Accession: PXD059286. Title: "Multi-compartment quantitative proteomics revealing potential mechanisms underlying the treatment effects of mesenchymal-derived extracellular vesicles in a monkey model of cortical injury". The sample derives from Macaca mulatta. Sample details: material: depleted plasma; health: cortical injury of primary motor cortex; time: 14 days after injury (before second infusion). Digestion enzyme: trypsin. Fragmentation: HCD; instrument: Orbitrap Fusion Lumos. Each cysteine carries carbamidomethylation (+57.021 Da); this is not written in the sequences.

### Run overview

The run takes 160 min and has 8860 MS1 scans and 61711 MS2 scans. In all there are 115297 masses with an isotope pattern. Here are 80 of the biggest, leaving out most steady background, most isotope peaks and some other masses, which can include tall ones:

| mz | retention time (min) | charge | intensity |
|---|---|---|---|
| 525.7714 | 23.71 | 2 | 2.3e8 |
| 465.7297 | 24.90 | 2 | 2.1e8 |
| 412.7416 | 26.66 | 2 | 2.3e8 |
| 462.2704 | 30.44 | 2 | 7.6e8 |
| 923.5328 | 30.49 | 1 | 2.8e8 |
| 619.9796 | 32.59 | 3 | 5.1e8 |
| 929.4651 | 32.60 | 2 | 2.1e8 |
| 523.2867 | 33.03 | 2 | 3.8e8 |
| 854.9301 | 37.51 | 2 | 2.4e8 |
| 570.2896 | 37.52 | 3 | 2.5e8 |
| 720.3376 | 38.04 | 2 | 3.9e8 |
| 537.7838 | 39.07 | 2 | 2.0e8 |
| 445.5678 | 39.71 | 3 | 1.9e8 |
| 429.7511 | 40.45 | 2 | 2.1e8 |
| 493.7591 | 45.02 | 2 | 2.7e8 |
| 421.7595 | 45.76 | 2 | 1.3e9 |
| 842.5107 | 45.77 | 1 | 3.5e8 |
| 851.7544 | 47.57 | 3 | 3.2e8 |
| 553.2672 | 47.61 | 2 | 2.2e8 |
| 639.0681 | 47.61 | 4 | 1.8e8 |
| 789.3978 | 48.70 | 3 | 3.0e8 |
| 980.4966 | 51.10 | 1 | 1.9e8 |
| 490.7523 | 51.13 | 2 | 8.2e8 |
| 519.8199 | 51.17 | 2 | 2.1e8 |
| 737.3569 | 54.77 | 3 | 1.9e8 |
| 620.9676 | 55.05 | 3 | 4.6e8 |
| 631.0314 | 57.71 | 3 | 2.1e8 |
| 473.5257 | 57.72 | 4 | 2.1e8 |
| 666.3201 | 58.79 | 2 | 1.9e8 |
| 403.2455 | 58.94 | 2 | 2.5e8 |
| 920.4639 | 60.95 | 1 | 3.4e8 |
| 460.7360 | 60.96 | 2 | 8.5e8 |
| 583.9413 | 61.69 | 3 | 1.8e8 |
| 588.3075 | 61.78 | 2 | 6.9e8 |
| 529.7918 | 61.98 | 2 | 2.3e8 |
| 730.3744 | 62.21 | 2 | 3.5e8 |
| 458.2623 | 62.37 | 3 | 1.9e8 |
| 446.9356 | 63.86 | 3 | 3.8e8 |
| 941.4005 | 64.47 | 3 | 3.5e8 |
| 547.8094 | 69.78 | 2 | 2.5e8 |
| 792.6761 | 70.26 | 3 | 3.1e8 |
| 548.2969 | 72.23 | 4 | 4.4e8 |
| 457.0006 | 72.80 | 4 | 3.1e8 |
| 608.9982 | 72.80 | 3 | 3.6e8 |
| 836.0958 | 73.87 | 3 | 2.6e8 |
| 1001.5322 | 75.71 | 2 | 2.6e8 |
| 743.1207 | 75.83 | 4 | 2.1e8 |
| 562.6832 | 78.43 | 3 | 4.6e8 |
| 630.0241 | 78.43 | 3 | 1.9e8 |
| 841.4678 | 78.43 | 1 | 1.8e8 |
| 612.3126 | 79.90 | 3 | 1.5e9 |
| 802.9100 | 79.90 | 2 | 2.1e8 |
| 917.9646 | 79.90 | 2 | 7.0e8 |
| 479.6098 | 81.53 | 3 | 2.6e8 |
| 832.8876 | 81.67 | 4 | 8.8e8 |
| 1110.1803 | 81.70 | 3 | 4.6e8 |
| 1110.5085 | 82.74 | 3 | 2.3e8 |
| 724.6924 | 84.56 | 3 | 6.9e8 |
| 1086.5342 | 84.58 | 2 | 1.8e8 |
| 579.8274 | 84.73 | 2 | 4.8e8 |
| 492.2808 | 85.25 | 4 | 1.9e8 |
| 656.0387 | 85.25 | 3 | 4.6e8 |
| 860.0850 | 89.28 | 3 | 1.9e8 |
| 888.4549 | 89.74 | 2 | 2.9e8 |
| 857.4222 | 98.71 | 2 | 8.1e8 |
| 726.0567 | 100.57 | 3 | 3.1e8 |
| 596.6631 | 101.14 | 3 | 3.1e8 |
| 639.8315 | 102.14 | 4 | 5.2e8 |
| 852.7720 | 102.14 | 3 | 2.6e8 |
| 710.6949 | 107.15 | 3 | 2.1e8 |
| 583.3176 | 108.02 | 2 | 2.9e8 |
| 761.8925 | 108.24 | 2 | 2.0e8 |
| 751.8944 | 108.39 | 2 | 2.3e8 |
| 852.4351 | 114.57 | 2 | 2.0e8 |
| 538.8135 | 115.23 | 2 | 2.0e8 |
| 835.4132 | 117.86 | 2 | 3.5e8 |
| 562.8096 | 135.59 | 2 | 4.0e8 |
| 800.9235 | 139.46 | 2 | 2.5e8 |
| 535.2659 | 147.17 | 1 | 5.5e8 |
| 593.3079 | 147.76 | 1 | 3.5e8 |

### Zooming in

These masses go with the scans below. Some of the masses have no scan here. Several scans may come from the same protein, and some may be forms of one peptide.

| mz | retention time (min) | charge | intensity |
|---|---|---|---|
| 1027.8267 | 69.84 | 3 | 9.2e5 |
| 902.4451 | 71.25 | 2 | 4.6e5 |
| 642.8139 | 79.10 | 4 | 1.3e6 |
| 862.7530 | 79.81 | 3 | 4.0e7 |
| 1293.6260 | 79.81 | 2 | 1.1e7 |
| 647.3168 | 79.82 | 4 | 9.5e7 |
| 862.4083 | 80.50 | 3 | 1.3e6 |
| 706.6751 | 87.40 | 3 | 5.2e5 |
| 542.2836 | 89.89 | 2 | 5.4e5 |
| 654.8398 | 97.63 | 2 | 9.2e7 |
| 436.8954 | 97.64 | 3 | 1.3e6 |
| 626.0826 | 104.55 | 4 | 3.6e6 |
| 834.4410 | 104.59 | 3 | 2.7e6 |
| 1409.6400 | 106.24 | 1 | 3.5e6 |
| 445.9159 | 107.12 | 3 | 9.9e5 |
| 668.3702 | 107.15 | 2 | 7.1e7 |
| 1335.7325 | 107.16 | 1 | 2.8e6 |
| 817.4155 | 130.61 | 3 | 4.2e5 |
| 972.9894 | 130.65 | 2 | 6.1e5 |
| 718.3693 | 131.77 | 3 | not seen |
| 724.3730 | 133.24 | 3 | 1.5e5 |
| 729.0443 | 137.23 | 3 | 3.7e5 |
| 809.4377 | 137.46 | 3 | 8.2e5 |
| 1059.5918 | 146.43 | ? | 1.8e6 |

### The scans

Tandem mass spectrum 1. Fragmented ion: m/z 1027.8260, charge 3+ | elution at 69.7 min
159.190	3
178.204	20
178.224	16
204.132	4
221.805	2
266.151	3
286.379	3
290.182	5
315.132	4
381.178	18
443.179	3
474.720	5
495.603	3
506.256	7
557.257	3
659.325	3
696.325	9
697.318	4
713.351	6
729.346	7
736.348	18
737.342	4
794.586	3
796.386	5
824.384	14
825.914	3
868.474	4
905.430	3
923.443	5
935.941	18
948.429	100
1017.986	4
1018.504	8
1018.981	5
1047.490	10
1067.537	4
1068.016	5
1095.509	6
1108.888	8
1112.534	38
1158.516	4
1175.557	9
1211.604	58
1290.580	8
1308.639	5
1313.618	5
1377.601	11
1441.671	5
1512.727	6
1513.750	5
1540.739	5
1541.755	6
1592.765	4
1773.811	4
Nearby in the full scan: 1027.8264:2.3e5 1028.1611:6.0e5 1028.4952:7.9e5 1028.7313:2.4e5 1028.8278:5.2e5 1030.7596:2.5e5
Marked peaks: y2 +TR[Methyl] at 290.182, y4 +SE at 506.256, y6 +TE at 736.348, y8 +PD at 948.429, y8^2+ at 474.720, y9 +V at 1047.490, y10 +Q at 1175.557, y11 +D at 1290.580, y12 +S at 1377.601, y16 at 1773.811, y17^2+ +P at 935.941, b8 at 868.474, b10 +ED at 1112.534, b11 +V at 1211.604, b12 +P at 1308.639, b15^2+ +PAD at 796.386, b19^2+ at 1017.986, b20^2+ +V at 1067.537, y10-NH3 at 1158.516, y13-NH3^2+ at 737.342, b10-NH3 at 1095.509, int. PPA at 266.151, int. GQE at 315.132, int. PPAD at 381.178, int. PDTE at 443.179
Peptide call: LGQEGVQREDVPPADLSDQVPDTESETR[Methyl]
How sure: long shot
Other possibilities: LGQEGVQREDVPPADLSDQVPDTESE[Methyl]TR, long shot
From: Complement C3 (C3, H9EXI6), if the peptide is right

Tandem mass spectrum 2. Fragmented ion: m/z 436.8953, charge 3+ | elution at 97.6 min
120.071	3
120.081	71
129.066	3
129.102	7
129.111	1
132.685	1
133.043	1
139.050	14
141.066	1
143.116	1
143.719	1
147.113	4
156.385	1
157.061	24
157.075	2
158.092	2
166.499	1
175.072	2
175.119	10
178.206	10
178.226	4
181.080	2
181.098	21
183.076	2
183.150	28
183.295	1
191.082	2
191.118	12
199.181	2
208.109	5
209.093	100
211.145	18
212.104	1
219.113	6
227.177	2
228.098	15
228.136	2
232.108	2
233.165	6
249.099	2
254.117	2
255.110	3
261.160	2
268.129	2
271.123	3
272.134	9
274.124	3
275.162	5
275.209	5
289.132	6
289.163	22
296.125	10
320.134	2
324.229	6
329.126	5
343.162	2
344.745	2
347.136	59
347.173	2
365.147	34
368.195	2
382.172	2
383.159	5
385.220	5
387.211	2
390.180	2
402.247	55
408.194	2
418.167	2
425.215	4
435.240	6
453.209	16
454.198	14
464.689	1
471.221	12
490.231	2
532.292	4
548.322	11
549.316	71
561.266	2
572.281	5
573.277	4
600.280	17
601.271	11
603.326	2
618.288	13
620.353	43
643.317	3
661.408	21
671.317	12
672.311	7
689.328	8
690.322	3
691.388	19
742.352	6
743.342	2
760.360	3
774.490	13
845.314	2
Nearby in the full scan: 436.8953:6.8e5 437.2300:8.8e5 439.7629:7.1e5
Marked peaks: y1 +R at 175.119, y2 +N at 289.163, y3 +L at 402.247, y4 +F at 549.316, y4^2+ at 275.162, y5 +A at 620.353, y6 +A at 691.388, b5 at 471.221, b6 +F at 618.288, b7 +A at 689.328, b8 +A at 760.360, y1-NH3 at 158.092, y2-NH3 at 272.134, y3-NH3 at 385.220, y4-NH3 at 532.292, y5-NH3 at 603.326, b2-H2O at 208.109, b2-NH3 at 209.093, b3-NH3 at 296.125, b4-H2O at 382.172, b4-NH3 at 383.159, b5-H2O at 453.209, b5-NH3 at 454.198, b6-H2O at 600.280, b7-H2O at 671.317, b8-H2O at 742.352, b8-NH3 at 743.342, int. SS-H2O at 157.061, int. SS at 175.072, int. AF-CO at 191.118, int. AF at 219.113, int. LN at 228.136, int. FL-CO at 233.165, int. FL at 261.160, int. PSSA at 343.162, int. PSSAF at 490.231, int. PSSAFA at 561.266, F immonium at 120.081
Peptide call: QPSSAFAAFLNR
How sure: near certain
From: Complement C3 (C3, H9EXI6)

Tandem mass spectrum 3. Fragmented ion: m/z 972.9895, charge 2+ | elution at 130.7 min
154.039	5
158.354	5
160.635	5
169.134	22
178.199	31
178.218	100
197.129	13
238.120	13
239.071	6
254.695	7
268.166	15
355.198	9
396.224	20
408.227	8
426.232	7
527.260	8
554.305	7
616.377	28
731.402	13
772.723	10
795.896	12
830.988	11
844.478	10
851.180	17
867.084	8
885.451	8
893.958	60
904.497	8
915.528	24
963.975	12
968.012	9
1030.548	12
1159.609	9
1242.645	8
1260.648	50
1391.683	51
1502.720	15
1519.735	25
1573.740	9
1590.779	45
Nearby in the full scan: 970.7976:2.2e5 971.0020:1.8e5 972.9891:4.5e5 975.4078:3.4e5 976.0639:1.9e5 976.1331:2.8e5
Marked peaks: y5 at 616.377, y6 +D at 731.402, y7 +I at 844.478, y8 +A at 915.528, y9 +D at 1030.548, y10 +E at 1159.609, y11 +T at 1260.648, y12 +M at 1391.683, y13 +Q at 1519.735, y14 +A at 1590.779, y14^2+ at 795.896, y16^2+ +PV at 893.958, b4 at 355.198, b5 +A at 426.232, y11-H2O at 1242.645, y13-NH3 at 1502.720, y14-NH3 at 1573.740, y16-NH3^2+ at 885.451, b3-H2O at 238.120, b5-H2O at 408.227, precursor-H2O^2+ at 963.975, int. PV-CO at 169.134, int. PV at 197.129, int. PVA at 268.166, int. PVAQ at 396.224
Peptide call: GTPVAQMTEDAIDAERLK
How sure: near certain
From: Complement C3 (C3, H9EXI6)

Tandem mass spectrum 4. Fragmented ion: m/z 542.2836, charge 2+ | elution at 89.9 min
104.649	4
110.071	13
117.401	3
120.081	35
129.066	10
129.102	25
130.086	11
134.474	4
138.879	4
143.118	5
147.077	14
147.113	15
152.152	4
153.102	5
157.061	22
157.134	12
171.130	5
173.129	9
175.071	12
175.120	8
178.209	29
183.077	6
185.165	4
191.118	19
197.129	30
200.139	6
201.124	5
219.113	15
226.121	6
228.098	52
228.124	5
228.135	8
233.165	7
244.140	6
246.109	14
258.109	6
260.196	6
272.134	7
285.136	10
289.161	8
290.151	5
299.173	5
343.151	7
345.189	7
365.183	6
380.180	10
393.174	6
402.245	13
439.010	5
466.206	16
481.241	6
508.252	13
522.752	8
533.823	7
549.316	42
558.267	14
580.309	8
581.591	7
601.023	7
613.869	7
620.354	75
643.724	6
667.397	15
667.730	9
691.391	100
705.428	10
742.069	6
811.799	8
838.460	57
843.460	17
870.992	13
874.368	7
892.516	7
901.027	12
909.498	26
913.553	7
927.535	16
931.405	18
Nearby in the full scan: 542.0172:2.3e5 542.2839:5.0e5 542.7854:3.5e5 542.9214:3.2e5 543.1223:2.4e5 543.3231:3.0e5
Relative to scan 2, this peptide measures about 225.11 Da lighter. Shared peaks include scan 2's y1, y2, y3, y4, y5 and y6. Moved by the same mass: scan 2's b5 to 246.109 (b3 here), b6 to 393.174 (b4 here).
Marked peaks: y1 +R at 175.120, y2 +N at 289.161, y3 +L at 402.245, y4 +F at 549.316, y5 +A at 620.354, y6 +A at 691.391, y7 +F at 838.460, y8 +A at 909.498, b2 +SS at 175.071, b3 +A at 246.109, b4 +F at 393.174, y2-NH3 at 272.134, b2-H2O at 157.061, b3-H2O at 228.098, a2 at 147.077, a4 at 365.183, int. AF-CO at 191.118, int. LN-CO at 200.139, int. AF at 219.113, int. LN at 228.135, int. AFA at 290.151, F immonium at 120.081
Peptide call: SSAFAAFLNR
How sure: near certain
From: Complement C3 (C3, H9EXI6)

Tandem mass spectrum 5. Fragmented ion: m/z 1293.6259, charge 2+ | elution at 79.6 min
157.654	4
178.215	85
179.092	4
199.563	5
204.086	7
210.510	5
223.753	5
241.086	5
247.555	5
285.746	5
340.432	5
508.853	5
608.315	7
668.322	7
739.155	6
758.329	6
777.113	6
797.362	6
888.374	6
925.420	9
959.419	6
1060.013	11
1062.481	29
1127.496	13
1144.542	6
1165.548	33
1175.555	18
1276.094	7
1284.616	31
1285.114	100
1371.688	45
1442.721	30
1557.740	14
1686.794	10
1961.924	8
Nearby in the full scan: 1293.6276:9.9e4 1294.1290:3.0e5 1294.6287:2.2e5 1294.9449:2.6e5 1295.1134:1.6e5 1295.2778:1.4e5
Marked peaks: y6 at 668.322, y7 +E at 797.362, y8 +Q at 925.420, y9 +H at 1062.481, y10 +I at 1175.555, y12 +PV at 1371.688, y13 +A at 1442.721, y14 +D at 1557.740, y15 +E at 1686.794, y17 +FQ at 1961.924, y21^2+ at 1165.548, b10-NH3 at 1127.496, precursor-H2O^2+ at 1284.616, precursor-NH3^2+ at 1285.114
Peptide call: QKPDGVFQEDAPVIHQEMTGGFR
How sure: near certain
From: Complement C3 (C3, H9EXI6)

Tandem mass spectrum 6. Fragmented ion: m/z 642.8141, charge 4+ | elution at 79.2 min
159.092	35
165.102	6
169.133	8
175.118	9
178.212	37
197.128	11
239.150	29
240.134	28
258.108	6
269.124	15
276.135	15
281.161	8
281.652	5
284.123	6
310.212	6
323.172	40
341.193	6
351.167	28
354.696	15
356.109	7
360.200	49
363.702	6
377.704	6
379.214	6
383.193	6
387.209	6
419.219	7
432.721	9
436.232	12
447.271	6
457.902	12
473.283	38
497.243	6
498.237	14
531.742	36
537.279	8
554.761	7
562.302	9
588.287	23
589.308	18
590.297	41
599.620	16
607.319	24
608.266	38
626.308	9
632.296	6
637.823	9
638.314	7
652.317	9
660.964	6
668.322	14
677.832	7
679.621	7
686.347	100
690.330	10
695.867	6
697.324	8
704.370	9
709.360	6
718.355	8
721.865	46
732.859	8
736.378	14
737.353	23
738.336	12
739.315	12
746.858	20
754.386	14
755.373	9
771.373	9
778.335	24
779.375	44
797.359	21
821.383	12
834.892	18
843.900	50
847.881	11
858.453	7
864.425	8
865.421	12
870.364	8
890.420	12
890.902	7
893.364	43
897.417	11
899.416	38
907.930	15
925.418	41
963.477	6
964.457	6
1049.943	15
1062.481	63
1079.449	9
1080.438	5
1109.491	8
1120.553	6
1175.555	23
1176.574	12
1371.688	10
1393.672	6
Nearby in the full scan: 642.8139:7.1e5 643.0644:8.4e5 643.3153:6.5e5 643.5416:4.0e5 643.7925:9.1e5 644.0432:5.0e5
Compared with scan 5, this peptide measures about 18.01 Da lighter. Shared peaks include that scan's y6, y7, y8, y9, y10 and y12.
Marked peaks: y1 +R at 175.118, y3 +GF at 379.214, y4 +G at 436.232, y5 +T at 537.279, y6 +M at 668.322, y7 +E at 797.359, y8 +Q at 925.418, y9 +H at 1062.481, y9^2+ at 531.742, y10 +I at 1175.555, y10^2+ at 588.287, y11^2+ +V at 637.823, y12 +P at 1371.688, y12^2+ at 686.347, y12^3+ at 457.902, y13^2+ +A at 721.865, y14^2+ +D at 779.375, y15^2+ +E at 843.900, y16^2+ +Q at 907.930, y21^3+ at 771.373, b6 at 607.319, b7 +F at 754.386, b7^2+ at 377.704, b13 at 1393.672, y12-NH3^2+ at 677.832, y15-H2O^2+ at 834.892, y16-NH3^2+ at 899.416, b2-H2O at 239.150, b2-NH3 at 240.134, b6-H2O at 589.308, b6-NH3 at 590.297, b7-H2O at 736.378, b7-NH3 at 737.353, b8-H2O at 864.425, b8-NH3 at 865.421, b8-H2O^2+ at 432.721, b9-H2O^2+ at 497.243, b10-NH3 at 1109.491, b10-H2O^2+ at 554.761, precursor-H2O^4+ at 638.314, int. PV-CO at 169.133, int. PV at 197.128, int. QE at 258.108, int. FQ at 276.135, int. DAP at 284.123, int. PVI at 310.212, int. KPD[Dehydrated] at 323.172, int. PD[Dehydrated]GV at 351.167, int. DAPV at 383.193, int. PVIH at 447.271, int. PD[Dehydrated]GVF at 498.237, int. PVIHQE at 704.370
Peptide call: QKPD[Dehydrated]GVFQEDAPVIHQEMTGGFR
How sure: very likely
From: Complement C3 (C3, H9EXI6)

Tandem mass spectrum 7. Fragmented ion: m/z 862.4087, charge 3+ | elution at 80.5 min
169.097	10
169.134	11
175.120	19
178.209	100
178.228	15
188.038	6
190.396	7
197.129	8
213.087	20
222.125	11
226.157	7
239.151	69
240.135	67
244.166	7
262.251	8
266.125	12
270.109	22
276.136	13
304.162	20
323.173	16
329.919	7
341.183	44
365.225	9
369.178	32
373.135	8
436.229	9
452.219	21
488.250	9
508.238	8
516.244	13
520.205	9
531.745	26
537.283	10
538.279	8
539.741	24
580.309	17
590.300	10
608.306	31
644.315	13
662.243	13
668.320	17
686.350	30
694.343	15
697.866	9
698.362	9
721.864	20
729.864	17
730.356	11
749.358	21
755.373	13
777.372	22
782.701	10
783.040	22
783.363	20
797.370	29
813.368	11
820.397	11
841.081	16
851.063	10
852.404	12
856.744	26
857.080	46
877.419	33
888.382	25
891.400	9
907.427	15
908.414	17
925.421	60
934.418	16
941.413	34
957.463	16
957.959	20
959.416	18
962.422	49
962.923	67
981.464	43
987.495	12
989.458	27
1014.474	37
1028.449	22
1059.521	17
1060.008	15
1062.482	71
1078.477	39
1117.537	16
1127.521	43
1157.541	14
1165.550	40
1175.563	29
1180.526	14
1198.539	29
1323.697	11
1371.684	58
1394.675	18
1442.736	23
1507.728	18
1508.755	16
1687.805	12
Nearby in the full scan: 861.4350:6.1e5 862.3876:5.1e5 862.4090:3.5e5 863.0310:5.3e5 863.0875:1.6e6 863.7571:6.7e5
Relative to scan 5, this peptide measures about 1.03 Da lighter. The peaks in common include that scan's y6, y7, y8, y9 and y10.
Marked peaks: y1 +R at 175.120, y4 +GGF at 436.229, y5 +T at 537.283, y6 +M at 668.320, y7 +E at 797.370, y8 +Q at 925.421, y9 +H at 1062.482, y9^2+ at 531.745, y10 +I at 1175.563, y12^2+ +P[Oxidation]V at 694.343, y13^2+ +A at 729.864, y17^2+ at 989.458, y21^3+ at 782.701, b2 +[Gln->pyro-Glu]-QK at 240.135, b3^2+ +P at 169.097, b4 +D at 452.219, b6 +GV at 608.306, b7 +F at 755.373, b11 at 1198.539, b2-H2O at 222.125, b6-H2O at 590.300, b11-H2O at 1180.526, a6 at 580.309, int. PDG at 270.109, int. KPD at 341.183, int. PDGV at 369.178, int. QED at 373.135, int. PDGVF at 516.244, int. FQED at 520.205, y21^3+ 13C at 783.040
Peptide call: [Gln->pyro-Glu]-QKPDGVFQEDAP[Oxidation]VIHQEMTGGFR
How sure: toss-up
Other possibilities: [Gln->pyro-Glu]-QKPDGVFQEDAPVIHQEM[Oxidation]TGGFR, long shot; [Gln->pyro-Glu]-QKPDGVFQEDAPVIH[Oxidation]QEMTGGFR, long shot
From: Complement C3 (C3, H9EXI6)

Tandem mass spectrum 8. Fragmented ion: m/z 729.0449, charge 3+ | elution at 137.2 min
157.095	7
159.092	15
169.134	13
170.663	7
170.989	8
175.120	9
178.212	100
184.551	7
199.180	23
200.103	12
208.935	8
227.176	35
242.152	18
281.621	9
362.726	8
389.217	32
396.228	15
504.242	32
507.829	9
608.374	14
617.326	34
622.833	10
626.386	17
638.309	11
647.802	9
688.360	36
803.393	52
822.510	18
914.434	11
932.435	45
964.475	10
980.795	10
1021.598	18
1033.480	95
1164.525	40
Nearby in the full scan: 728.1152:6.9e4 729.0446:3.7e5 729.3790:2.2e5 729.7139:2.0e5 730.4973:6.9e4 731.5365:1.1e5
Marked peaks: y1 +R at 175.120, y3 +AE[Methyl] at 389.217, y4 +D at 504.242, y5 +I at 617.326, y6 +A at 688.360, y7 +D at 803.393, y8 +E at 932.435, y9 +T at 1033.480, y10 +M at 1164.525, b2 +IL at 227.176, b6 at 626.386, b8 +PV at 822.510, b10 +AQ at 1021.598, y8-H2O at 914.434, b6-H2O at 608.374, a2 at 199.180, int. AQ at 200.103, int. LQ at 242.152
Peptide call: ILLQGTPVAQMTEDAIDAE[Methyl]R
How sure: likely
From: Complement C3 (C3, H9EXI6), if the peptide is right

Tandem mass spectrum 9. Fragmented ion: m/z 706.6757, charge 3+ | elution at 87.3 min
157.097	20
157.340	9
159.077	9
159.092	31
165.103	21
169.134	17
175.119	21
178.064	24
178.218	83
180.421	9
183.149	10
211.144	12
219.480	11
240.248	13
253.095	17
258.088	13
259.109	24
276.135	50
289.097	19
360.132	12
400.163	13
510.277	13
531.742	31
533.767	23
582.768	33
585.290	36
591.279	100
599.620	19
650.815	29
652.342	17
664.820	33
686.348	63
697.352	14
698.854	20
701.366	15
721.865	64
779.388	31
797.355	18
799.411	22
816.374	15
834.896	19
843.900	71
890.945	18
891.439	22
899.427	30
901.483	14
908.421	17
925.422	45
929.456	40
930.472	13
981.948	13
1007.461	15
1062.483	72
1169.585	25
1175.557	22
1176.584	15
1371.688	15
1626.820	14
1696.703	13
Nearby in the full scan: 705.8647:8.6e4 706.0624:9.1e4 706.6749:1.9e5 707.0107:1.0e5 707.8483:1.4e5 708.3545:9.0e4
Relative to scan 5, the neutral mass is about 468.23 Da lighter. The peaks in common include that scan's y7, y8, y9, y10 and y12.
Marked peaks: y1 +R at 175.119, y7 at 797.355, y8 +Q at 925.422, y9 +H at 1062.483, y9^2+ at 531.742, y10 +I at 1175.557, y12 +PV at 1371.688, y12^2+ at 686.348, y13^2+ +A at 721.865, y14^2+ +D at 779.388, y15^2+ +E at 843.900, b2 +GV at 157.097, y15-H2O^2+ at 834.896, y16-NH3^2+ at 899.427, b11-NH3 at 1176.584
Peptide call: GVFQEDAPVIHQEMTGGFR
How sure: near certain
From: Complement C3 (C3, H9EXI6)

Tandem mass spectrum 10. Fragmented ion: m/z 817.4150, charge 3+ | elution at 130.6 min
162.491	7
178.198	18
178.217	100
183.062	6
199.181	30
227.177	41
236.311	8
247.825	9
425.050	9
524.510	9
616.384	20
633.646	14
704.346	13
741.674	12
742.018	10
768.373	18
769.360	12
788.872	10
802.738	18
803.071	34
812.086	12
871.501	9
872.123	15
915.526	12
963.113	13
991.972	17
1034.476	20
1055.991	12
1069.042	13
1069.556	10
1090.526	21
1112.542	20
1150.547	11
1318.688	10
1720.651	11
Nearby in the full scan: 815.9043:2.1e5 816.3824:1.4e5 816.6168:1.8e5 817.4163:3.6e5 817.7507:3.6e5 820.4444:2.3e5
Marked peaks: y5 at 616.384, y8 +AID at 915.526, y18^2+ at 991.972, y19^2+ +Q at 1055.991, y20^2+ +L at 1112.542, b2 +IL at 227.177, a2 at 199.181
Peptide call: ILLQGTPVAQMTEDAIDAERLK and a calcium ion in place of two protons (+37.947 Da), position not fixed by the fragments
How sure: toss-up
From: Complement C3 (C3, H9EXI6), if the peptide is right

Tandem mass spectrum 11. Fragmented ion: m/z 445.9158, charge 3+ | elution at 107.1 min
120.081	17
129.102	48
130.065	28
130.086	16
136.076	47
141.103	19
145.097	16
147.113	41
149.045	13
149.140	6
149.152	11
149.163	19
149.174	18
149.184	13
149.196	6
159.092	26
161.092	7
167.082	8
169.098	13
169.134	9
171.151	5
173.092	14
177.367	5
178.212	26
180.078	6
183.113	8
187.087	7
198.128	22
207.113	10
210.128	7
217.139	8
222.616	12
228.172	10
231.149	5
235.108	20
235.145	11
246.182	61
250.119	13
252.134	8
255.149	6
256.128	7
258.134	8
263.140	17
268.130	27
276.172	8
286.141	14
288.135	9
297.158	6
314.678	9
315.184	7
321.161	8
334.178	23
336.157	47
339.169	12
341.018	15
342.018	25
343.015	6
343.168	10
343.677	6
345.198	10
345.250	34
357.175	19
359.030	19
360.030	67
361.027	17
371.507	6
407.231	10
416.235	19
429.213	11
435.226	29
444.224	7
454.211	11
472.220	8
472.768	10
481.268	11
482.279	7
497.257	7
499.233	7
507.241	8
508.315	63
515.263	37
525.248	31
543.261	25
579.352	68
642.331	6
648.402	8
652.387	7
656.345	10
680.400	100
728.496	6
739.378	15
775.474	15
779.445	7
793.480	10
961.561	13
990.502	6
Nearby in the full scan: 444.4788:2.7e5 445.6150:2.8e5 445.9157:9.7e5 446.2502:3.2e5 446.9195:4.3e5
Marked peaks: y1 +K at 147.113, y2 +V at 246.182, y3 +V at 345.250, y4 +Y at 508.315, y5 +A at 579.352, y6 +T at 680.400, y7 +L at 793.480, b2 +AP at 169.098, b3 +S at 256.128, b4 +T at 357.175, b5 +W at 543.261, b6 +L at 656.345, y1-H2O at 129.102, y1-NH3 at 130.086, y2-H2O at 228.172, y7-H2O at 775.474, y8-H2O at 961.561, b4-H2O at 339.169, b5-H2O at 525.248, b7-H2O at 739.378, a2 at 141.103, a5 at 515.263, int. PST-H2O at 268.130, int. PST at 286.141, int. AYV at 334.178, int. TAY at 336.157, int. TAYV at 435.226, int. PSTW at 472.220, Y immonium at 136.076, W immonium at 159.092
Peptide call: APSTWLTAYVVK
How sure: near certain
From: Complement C3 (C3, H9EXI6)

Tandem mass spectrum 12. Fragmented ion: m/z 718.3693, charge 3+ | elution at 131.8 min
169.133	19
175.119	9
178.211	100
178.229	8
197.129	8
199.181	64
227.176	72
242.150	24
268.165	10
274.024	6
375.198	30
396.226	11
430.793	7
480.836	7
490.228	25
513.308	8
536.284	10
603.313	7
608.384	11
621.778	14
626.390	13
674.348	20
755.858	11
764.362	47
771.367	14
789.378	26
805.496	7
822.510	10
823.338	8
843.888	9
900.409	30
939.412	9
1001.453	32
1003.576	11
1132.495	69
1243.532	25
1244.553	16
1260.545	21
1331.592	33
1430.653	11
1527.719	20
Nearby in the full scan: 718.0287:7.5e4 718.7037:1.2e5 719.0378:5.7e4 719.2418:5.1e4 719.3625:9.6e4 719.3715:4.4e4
Marked peaks: y1 +R at 175.119, y3 +AE at 375.198, y4 +D at 490.228, y5 +I at 603.313, y6 +A at 674.348, y7 +D[Dehydrated] at 771.367, y8 +E at 900.409, y9 +T at 1001.453, y10 +M at 1132.495, y11 +Q at 1260.545, y12 +A at 1331.592, y13 +V at 1430.653, y14 +P at 1527.719, y14^2+ at 764.362, b2 +IL at 227.176, b6 at 626.390, b8 +PV at 822.510, y11-NH3 at 1243.532, y11-H2O^2+ at 621.778, y14-NH3^2+ at 755.858, b6-H2O at 608.384, b8-NH3 at 805.496, a2 at 199.181, int. PV-CO at 169.133, int. PV at 197.129, int. LQ at 242.150, int. PVA at 268.165, int. PVAQ at 396.226
Peptide call: ILLQGTPVAQMTED[Dehydrated]AIDAER
How sure: toss-up
Other possibilities: ILLQGTPVAQMTE[Dehydrated]DAIDAER, long shot; ILLQGTPVAQMT[Dehydrated]EDAIDAER, long shot
From: Complement C3 (C3, H9EXI6)

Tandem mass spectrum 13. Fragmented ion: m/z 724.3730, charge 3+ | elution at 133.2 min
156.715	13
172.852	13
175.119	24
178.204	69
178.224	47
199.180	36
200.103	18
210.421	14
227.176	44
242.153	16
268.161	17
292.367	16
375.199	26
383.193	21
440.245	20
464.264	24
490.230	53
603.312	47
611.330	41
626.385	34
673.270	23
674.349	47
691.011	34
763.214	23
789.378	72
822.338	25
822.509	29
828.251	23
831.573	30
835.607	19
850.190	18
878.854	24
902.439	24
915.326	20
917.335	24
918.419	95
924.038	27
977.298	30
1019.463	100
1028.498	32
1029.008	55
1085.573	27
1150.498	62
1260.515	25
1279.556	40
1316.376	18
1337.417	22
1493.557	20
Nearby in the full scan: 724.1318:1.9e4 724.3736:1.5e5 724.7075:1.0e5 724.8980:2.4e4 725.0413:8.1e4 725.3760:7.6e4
Marked peaks: y1 +R at 175.119, y3 +AE at 375.199, y4 +D at 490.230, y5 +I at 603.312, y6 +A at 674.349, y7 +D at 789.378, y8 +E at 918.419, y9 +T at 1019.463, y10 +M at 1150.498, b2 +IL at 227.176, b6 at 626.385, b8 +PV at 822.509, a2 at 199.180, int. AQ at 200.103
Peptide call: ILLQGTPVAQMTEDAIDAER
How sure: near certain
From: Complement C3 (C3, H9EXI6)

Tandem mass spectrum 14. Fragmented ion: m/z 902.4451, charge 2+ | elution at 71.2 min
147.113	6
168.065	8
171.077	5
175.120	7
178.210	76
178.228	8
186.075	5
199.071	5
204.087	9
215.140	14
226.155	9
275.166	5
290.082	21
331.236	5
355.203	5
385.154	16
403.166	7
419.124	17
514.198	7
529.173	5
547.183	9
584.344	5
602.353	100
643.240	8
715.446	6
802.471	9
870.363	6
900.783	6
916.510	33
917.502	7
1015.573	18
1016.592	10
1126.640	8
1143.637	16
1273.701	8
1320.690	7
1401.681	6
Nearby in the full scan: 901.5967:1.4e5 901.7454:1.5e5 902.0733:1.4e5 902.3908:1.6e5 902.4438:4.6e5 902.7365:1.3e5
Marked peaks: y1 +K at 147.113, y6 at 602.353, y8 +SL at 802.471, y9 +N at 916.510, y10 +V at 1015.573, y11 +Q at 1143.637, b3 +EIC at 403.166, y6-H2O at 584.344, b3-H2O at 385.154, b4-H2O at 514.198, b5-H2O at 643.240, b7-H2O at 870.363, a2 at 215.140, int. CE at 290.082, int. CEE at 419.124, int. CEEQ at 547.183
Peptide call: EICEEQVNSLPGSITK
How sure: near certain
From: Complement C3 (C3, H9EXI6)

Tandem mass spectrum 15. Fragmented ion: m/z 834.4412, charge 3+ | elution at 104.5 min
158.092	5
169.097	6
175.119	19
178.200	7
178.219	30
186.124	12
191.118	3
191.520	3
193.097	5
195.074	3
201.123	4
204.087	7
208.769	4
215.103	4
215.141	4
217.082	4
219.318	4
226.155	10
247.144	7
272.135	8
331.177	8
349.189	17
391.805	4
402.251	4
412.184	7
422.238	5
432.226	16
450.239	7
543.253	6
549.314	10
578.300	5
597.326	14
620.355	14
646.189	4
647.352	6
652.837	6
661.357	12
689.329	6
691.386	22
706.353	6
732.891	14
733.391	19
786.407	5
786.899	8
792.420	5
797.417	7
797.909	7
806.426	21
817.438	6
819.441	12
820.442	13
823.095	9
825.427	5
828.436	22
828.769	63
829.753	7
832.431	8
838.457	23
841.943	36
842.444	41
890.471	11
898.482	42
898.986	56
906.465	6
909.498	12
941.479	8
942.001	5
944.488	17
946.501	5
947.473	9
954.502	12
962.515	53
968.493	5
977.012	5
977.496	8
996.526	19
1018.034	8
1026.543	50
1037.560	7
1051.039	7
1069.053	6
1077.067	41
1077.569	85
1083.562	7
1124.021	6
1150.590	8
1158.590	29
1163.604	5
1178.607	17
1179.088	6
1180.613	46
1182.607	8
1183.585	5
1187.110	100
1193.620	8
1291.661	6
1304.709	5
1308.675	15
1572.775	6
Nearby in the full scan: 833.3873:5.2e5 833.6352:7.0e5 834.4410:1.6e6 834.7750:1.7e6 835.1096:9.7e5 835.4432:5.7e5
Against scan 2, the neutral mass is about 1192.64 Da heavier. Recurring here: that scan's y1, y3, y4, y5 and y6.
Marked peaks: y1 +R at 175.119, y3 +LN at 402.251, y4 +F at 549.314, y5 +A at 620.355, y6 +A at 691.386, y7 +F at 838.457, y8 +A at 909.498, y9 +S at 996.526, y10 +S at 1083.562, y11 +P at 1180.613, y12 +Q at 1308.675, y13^2+ +R at 732.891, y14^2+ +F at 806.426, y15^2+ +A at 841.943, y16^2+ +L at 898.482, y17^2+ +Q at 962.515, y18^2+ +Q at 1026.543, y19^2+ +T at 1077.067, y20^2+ +Y at 1158.590, y21^2+ +G at 1187.110, b2 +KG at 186.124, b3 +Y at 349.189, b4 +T at 450.239, b5 +Q at 578.300, b6 +Q at 706.353, b7 +L at 819.441, b8 +A at 890.471, b10^2+ +FR at 597.326, b11^2+ +Q at 661.357, b15^2+ at 832.431, b17^2+ +FA at 941.479, b18^2+ +A at 977.012, y1-NH3 at 158.092, y2-NH3 at 272.135, y12-NH3 at 1291.661, y14-H2O^2+ at 797.417, y14-NH3^2+ at 797.909, y18-NH3^2+ at 1018.034, y21-NH3^2+ at 1178.607, b2-NH3 at 169.097, b3-H2O at 331.177, b4-H2O at 432.226, b6-NH3 at 689.329, b11-NH3^2+ at 652.837, b18-NH3^2+ at 968.493, a4 at 422.238, precursor-H2O^3+ at 828.436, precursor-NH3^3+ at 828.769, y13^2+ 13C at 733.391, b7 13C at 820.442, y15^2+ 13C at 842.444, y16^2+ 13C at 898.986, y19^2+ 13C at 1077.569
Peptide call: KGYTQQLAFRQPSSAFAAFLNR
How sure: near certain
From: Complement C3 (C3, H9EXI6)

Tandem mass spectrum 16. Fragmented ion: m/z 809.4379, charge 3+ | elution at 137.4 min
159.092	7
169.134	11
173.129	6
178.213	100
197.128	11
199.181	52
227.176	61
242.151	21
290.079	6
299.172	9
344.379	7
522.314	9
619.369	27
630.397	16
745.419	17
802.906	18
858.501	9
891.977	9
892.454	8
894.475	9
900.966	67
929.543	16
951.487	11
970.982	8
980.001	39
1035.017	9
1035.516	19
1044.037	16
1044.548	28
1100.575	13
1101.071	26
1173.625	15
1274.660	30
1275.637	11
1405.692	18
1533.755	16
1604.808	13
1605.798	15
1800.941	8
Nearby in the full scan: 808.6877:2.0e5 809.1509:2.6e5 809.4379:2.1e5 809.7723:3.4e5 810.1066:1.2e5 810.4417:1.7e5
Relative to scan 13, the neutral mass is about 255.19 Da heavier. Shared peaks include that scan's b2. Shifted by that mass: scan 13's y3 to 630.397 (y5 here), y4 to 745.419 (y6 here), y5 to 858.501 (y7 here), y6 to 929.543 (y8 here), y8 to 1173.625 (y10 here).
Marked peaks: y5 at 630.397, y6 +D at 745.419, y7 +I at 858.501, y8 +A at 929.543, y9 +D at 1044.548, y10 +E at 1173.625, y11 +T at 1274.660, y12 +M at 1405.692, y13 +Q at 1533.755, y14 +A at 1604.808, y14^2+ at 802.906, y16 +PV at 1800.941, y16^2+ at 900.966, y17^2+ +T at 951.487, y18^2+ +G at 980.001, y19^2+ +Q at 1044.037, y20^2+ +L at 1100.575, b2 +IL at 227.176, y16-NH3^2+ at 892.454, y18-H2O^2+ at 970.982, y19-H2O^2+ at 1035.017, y19-NH3^2+ at 1035.516, a2 at 199.181, int. PV-CO at 169.134, int. PV at 197.128, int. LQ at 242.151, int. LQG at 299.172, y20^2+ 13C at 1101.071
Peptide call: ILLQGTPVAQMTEDAIDAER[Methyl]LK
How sure: likely
Other possibilities: ILLQGTPVAQMTEDAIDAE[Methyl]RLK, long shot
From: Complement C3 (C3, H9EXI6)

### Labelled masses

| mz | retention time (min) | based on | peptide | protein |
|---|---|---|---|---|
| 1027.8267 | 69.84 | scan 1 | LGQEGVQREDVPPADLSDQVPDTESETR[Methyl] (only a guess) | Complement C3 (H9EXI6), if the peptide is right |
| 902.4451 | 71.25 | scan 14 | EICEEQVNSLPGSITK | Complement C3 (H9EXI6) |
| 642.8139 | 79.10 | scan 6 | QKPD[Dehydrated]GVFQEDAPVIHQEMTGGFR | Complement C3 (H9EXI6) |
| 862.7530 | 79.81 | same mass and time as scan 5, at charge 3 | QKPDGVFQEDAPVIHQEMTGGFR | Complement C3 (H9EXI6) |
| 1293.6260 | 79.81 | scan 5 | QKPDGVFQEDAPVIHQEMTGGFR | Complement C3 (H9EXI6) |
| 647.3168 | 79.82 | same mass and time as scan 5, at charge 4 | QKPDGVFQEDAPVIHQEMTGGFR | Complement C3 (H9EXI6) |
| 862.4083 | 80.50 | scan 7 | [Gln->pyro-Glu]-QKPDGVFQEDAP[Oxidation]VIHQEMTGGFR (site uncertain) | Complement C3 (H9EXI6) |
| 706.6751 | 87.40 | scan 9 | GVFQEDAPVIHQEMTGGFR | Complement C3 (H9EXI6) |
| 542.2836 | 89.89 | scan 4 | SSAFAAFLNR | Complement C3 (H9EXI6) |
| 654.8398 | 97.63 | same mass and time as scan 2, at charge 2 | QPSSAFAAFLNR | Complement C3 (H9EXI6) |
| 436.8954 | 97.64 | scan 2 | QPSSAFAAFLNR | Complement C3 (H9EXI6) |
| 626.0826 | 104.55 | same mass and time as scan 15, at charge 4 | KGYTQQLAFRQPSSAFAAFLNR | Complement C3 (H9EXI6) |
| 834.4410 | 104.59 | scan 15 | KGYTQQLAFRQPSSAFAAFLNR | Complement C3 (H9EXI6) |
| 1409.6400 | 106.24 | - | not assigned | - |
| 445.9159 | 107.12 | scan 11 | APSTWLTAYVVK | Complement C3 (H9EXI6) |
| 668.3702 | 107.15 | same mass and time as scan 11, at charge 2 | APSTWLTAYVVK | Complement C3 (H9EXI6) |
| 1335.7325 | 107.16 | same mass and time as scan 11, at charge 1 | APSTWLTAYVVK | Complement C3 (H9EXI6) |
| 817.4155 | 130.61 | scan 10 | ILLQGTPVAQMTEDAIDAERLK with a calcium ion in place of two protons (+37.947 Da); the site is not settled (only a guess) | Complement C3 (H9EXI6), if the peptide is right |
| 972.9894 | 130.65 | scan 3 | GTPVAQMTEDAIDAERLK | Complement C3 (H9EXI6) |
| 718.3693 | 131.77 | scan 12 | ILLQGTPVAQMTED[Dehydrated]AIDAER (site uncertain) | Complement C3 (H9EXI6) |
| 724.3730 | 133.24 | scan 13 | ILLQGTPVAQMTEDAIDAER | Complement C3 (H9EXI6) |
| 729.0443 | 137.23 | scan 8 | ILLQGTPVAQMTEDAIDAE[Methyl]R (uncertain) | Complement C3 (H9EXI6), if the peptide is right |
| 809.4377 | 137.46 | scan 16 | ILLQGTPVAQMTEDAIDAER[Methyl]LK (site uncertain) | Complement C3 (H9EXI6) |
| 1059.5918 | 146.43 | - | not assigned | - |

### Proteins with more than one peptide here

- Scans 2, 3, 4, 5, 6, 7, 9, 11, 12, 13, 14, 15 and 16: 10 peptides of Complement C3 (C3, H9EXI6). These scans cover residues 980-1001, 1051-1084, 1112-1134 and 1156-1171 of its 1663 residues. Scans 1, 8 and 10 may belong here too.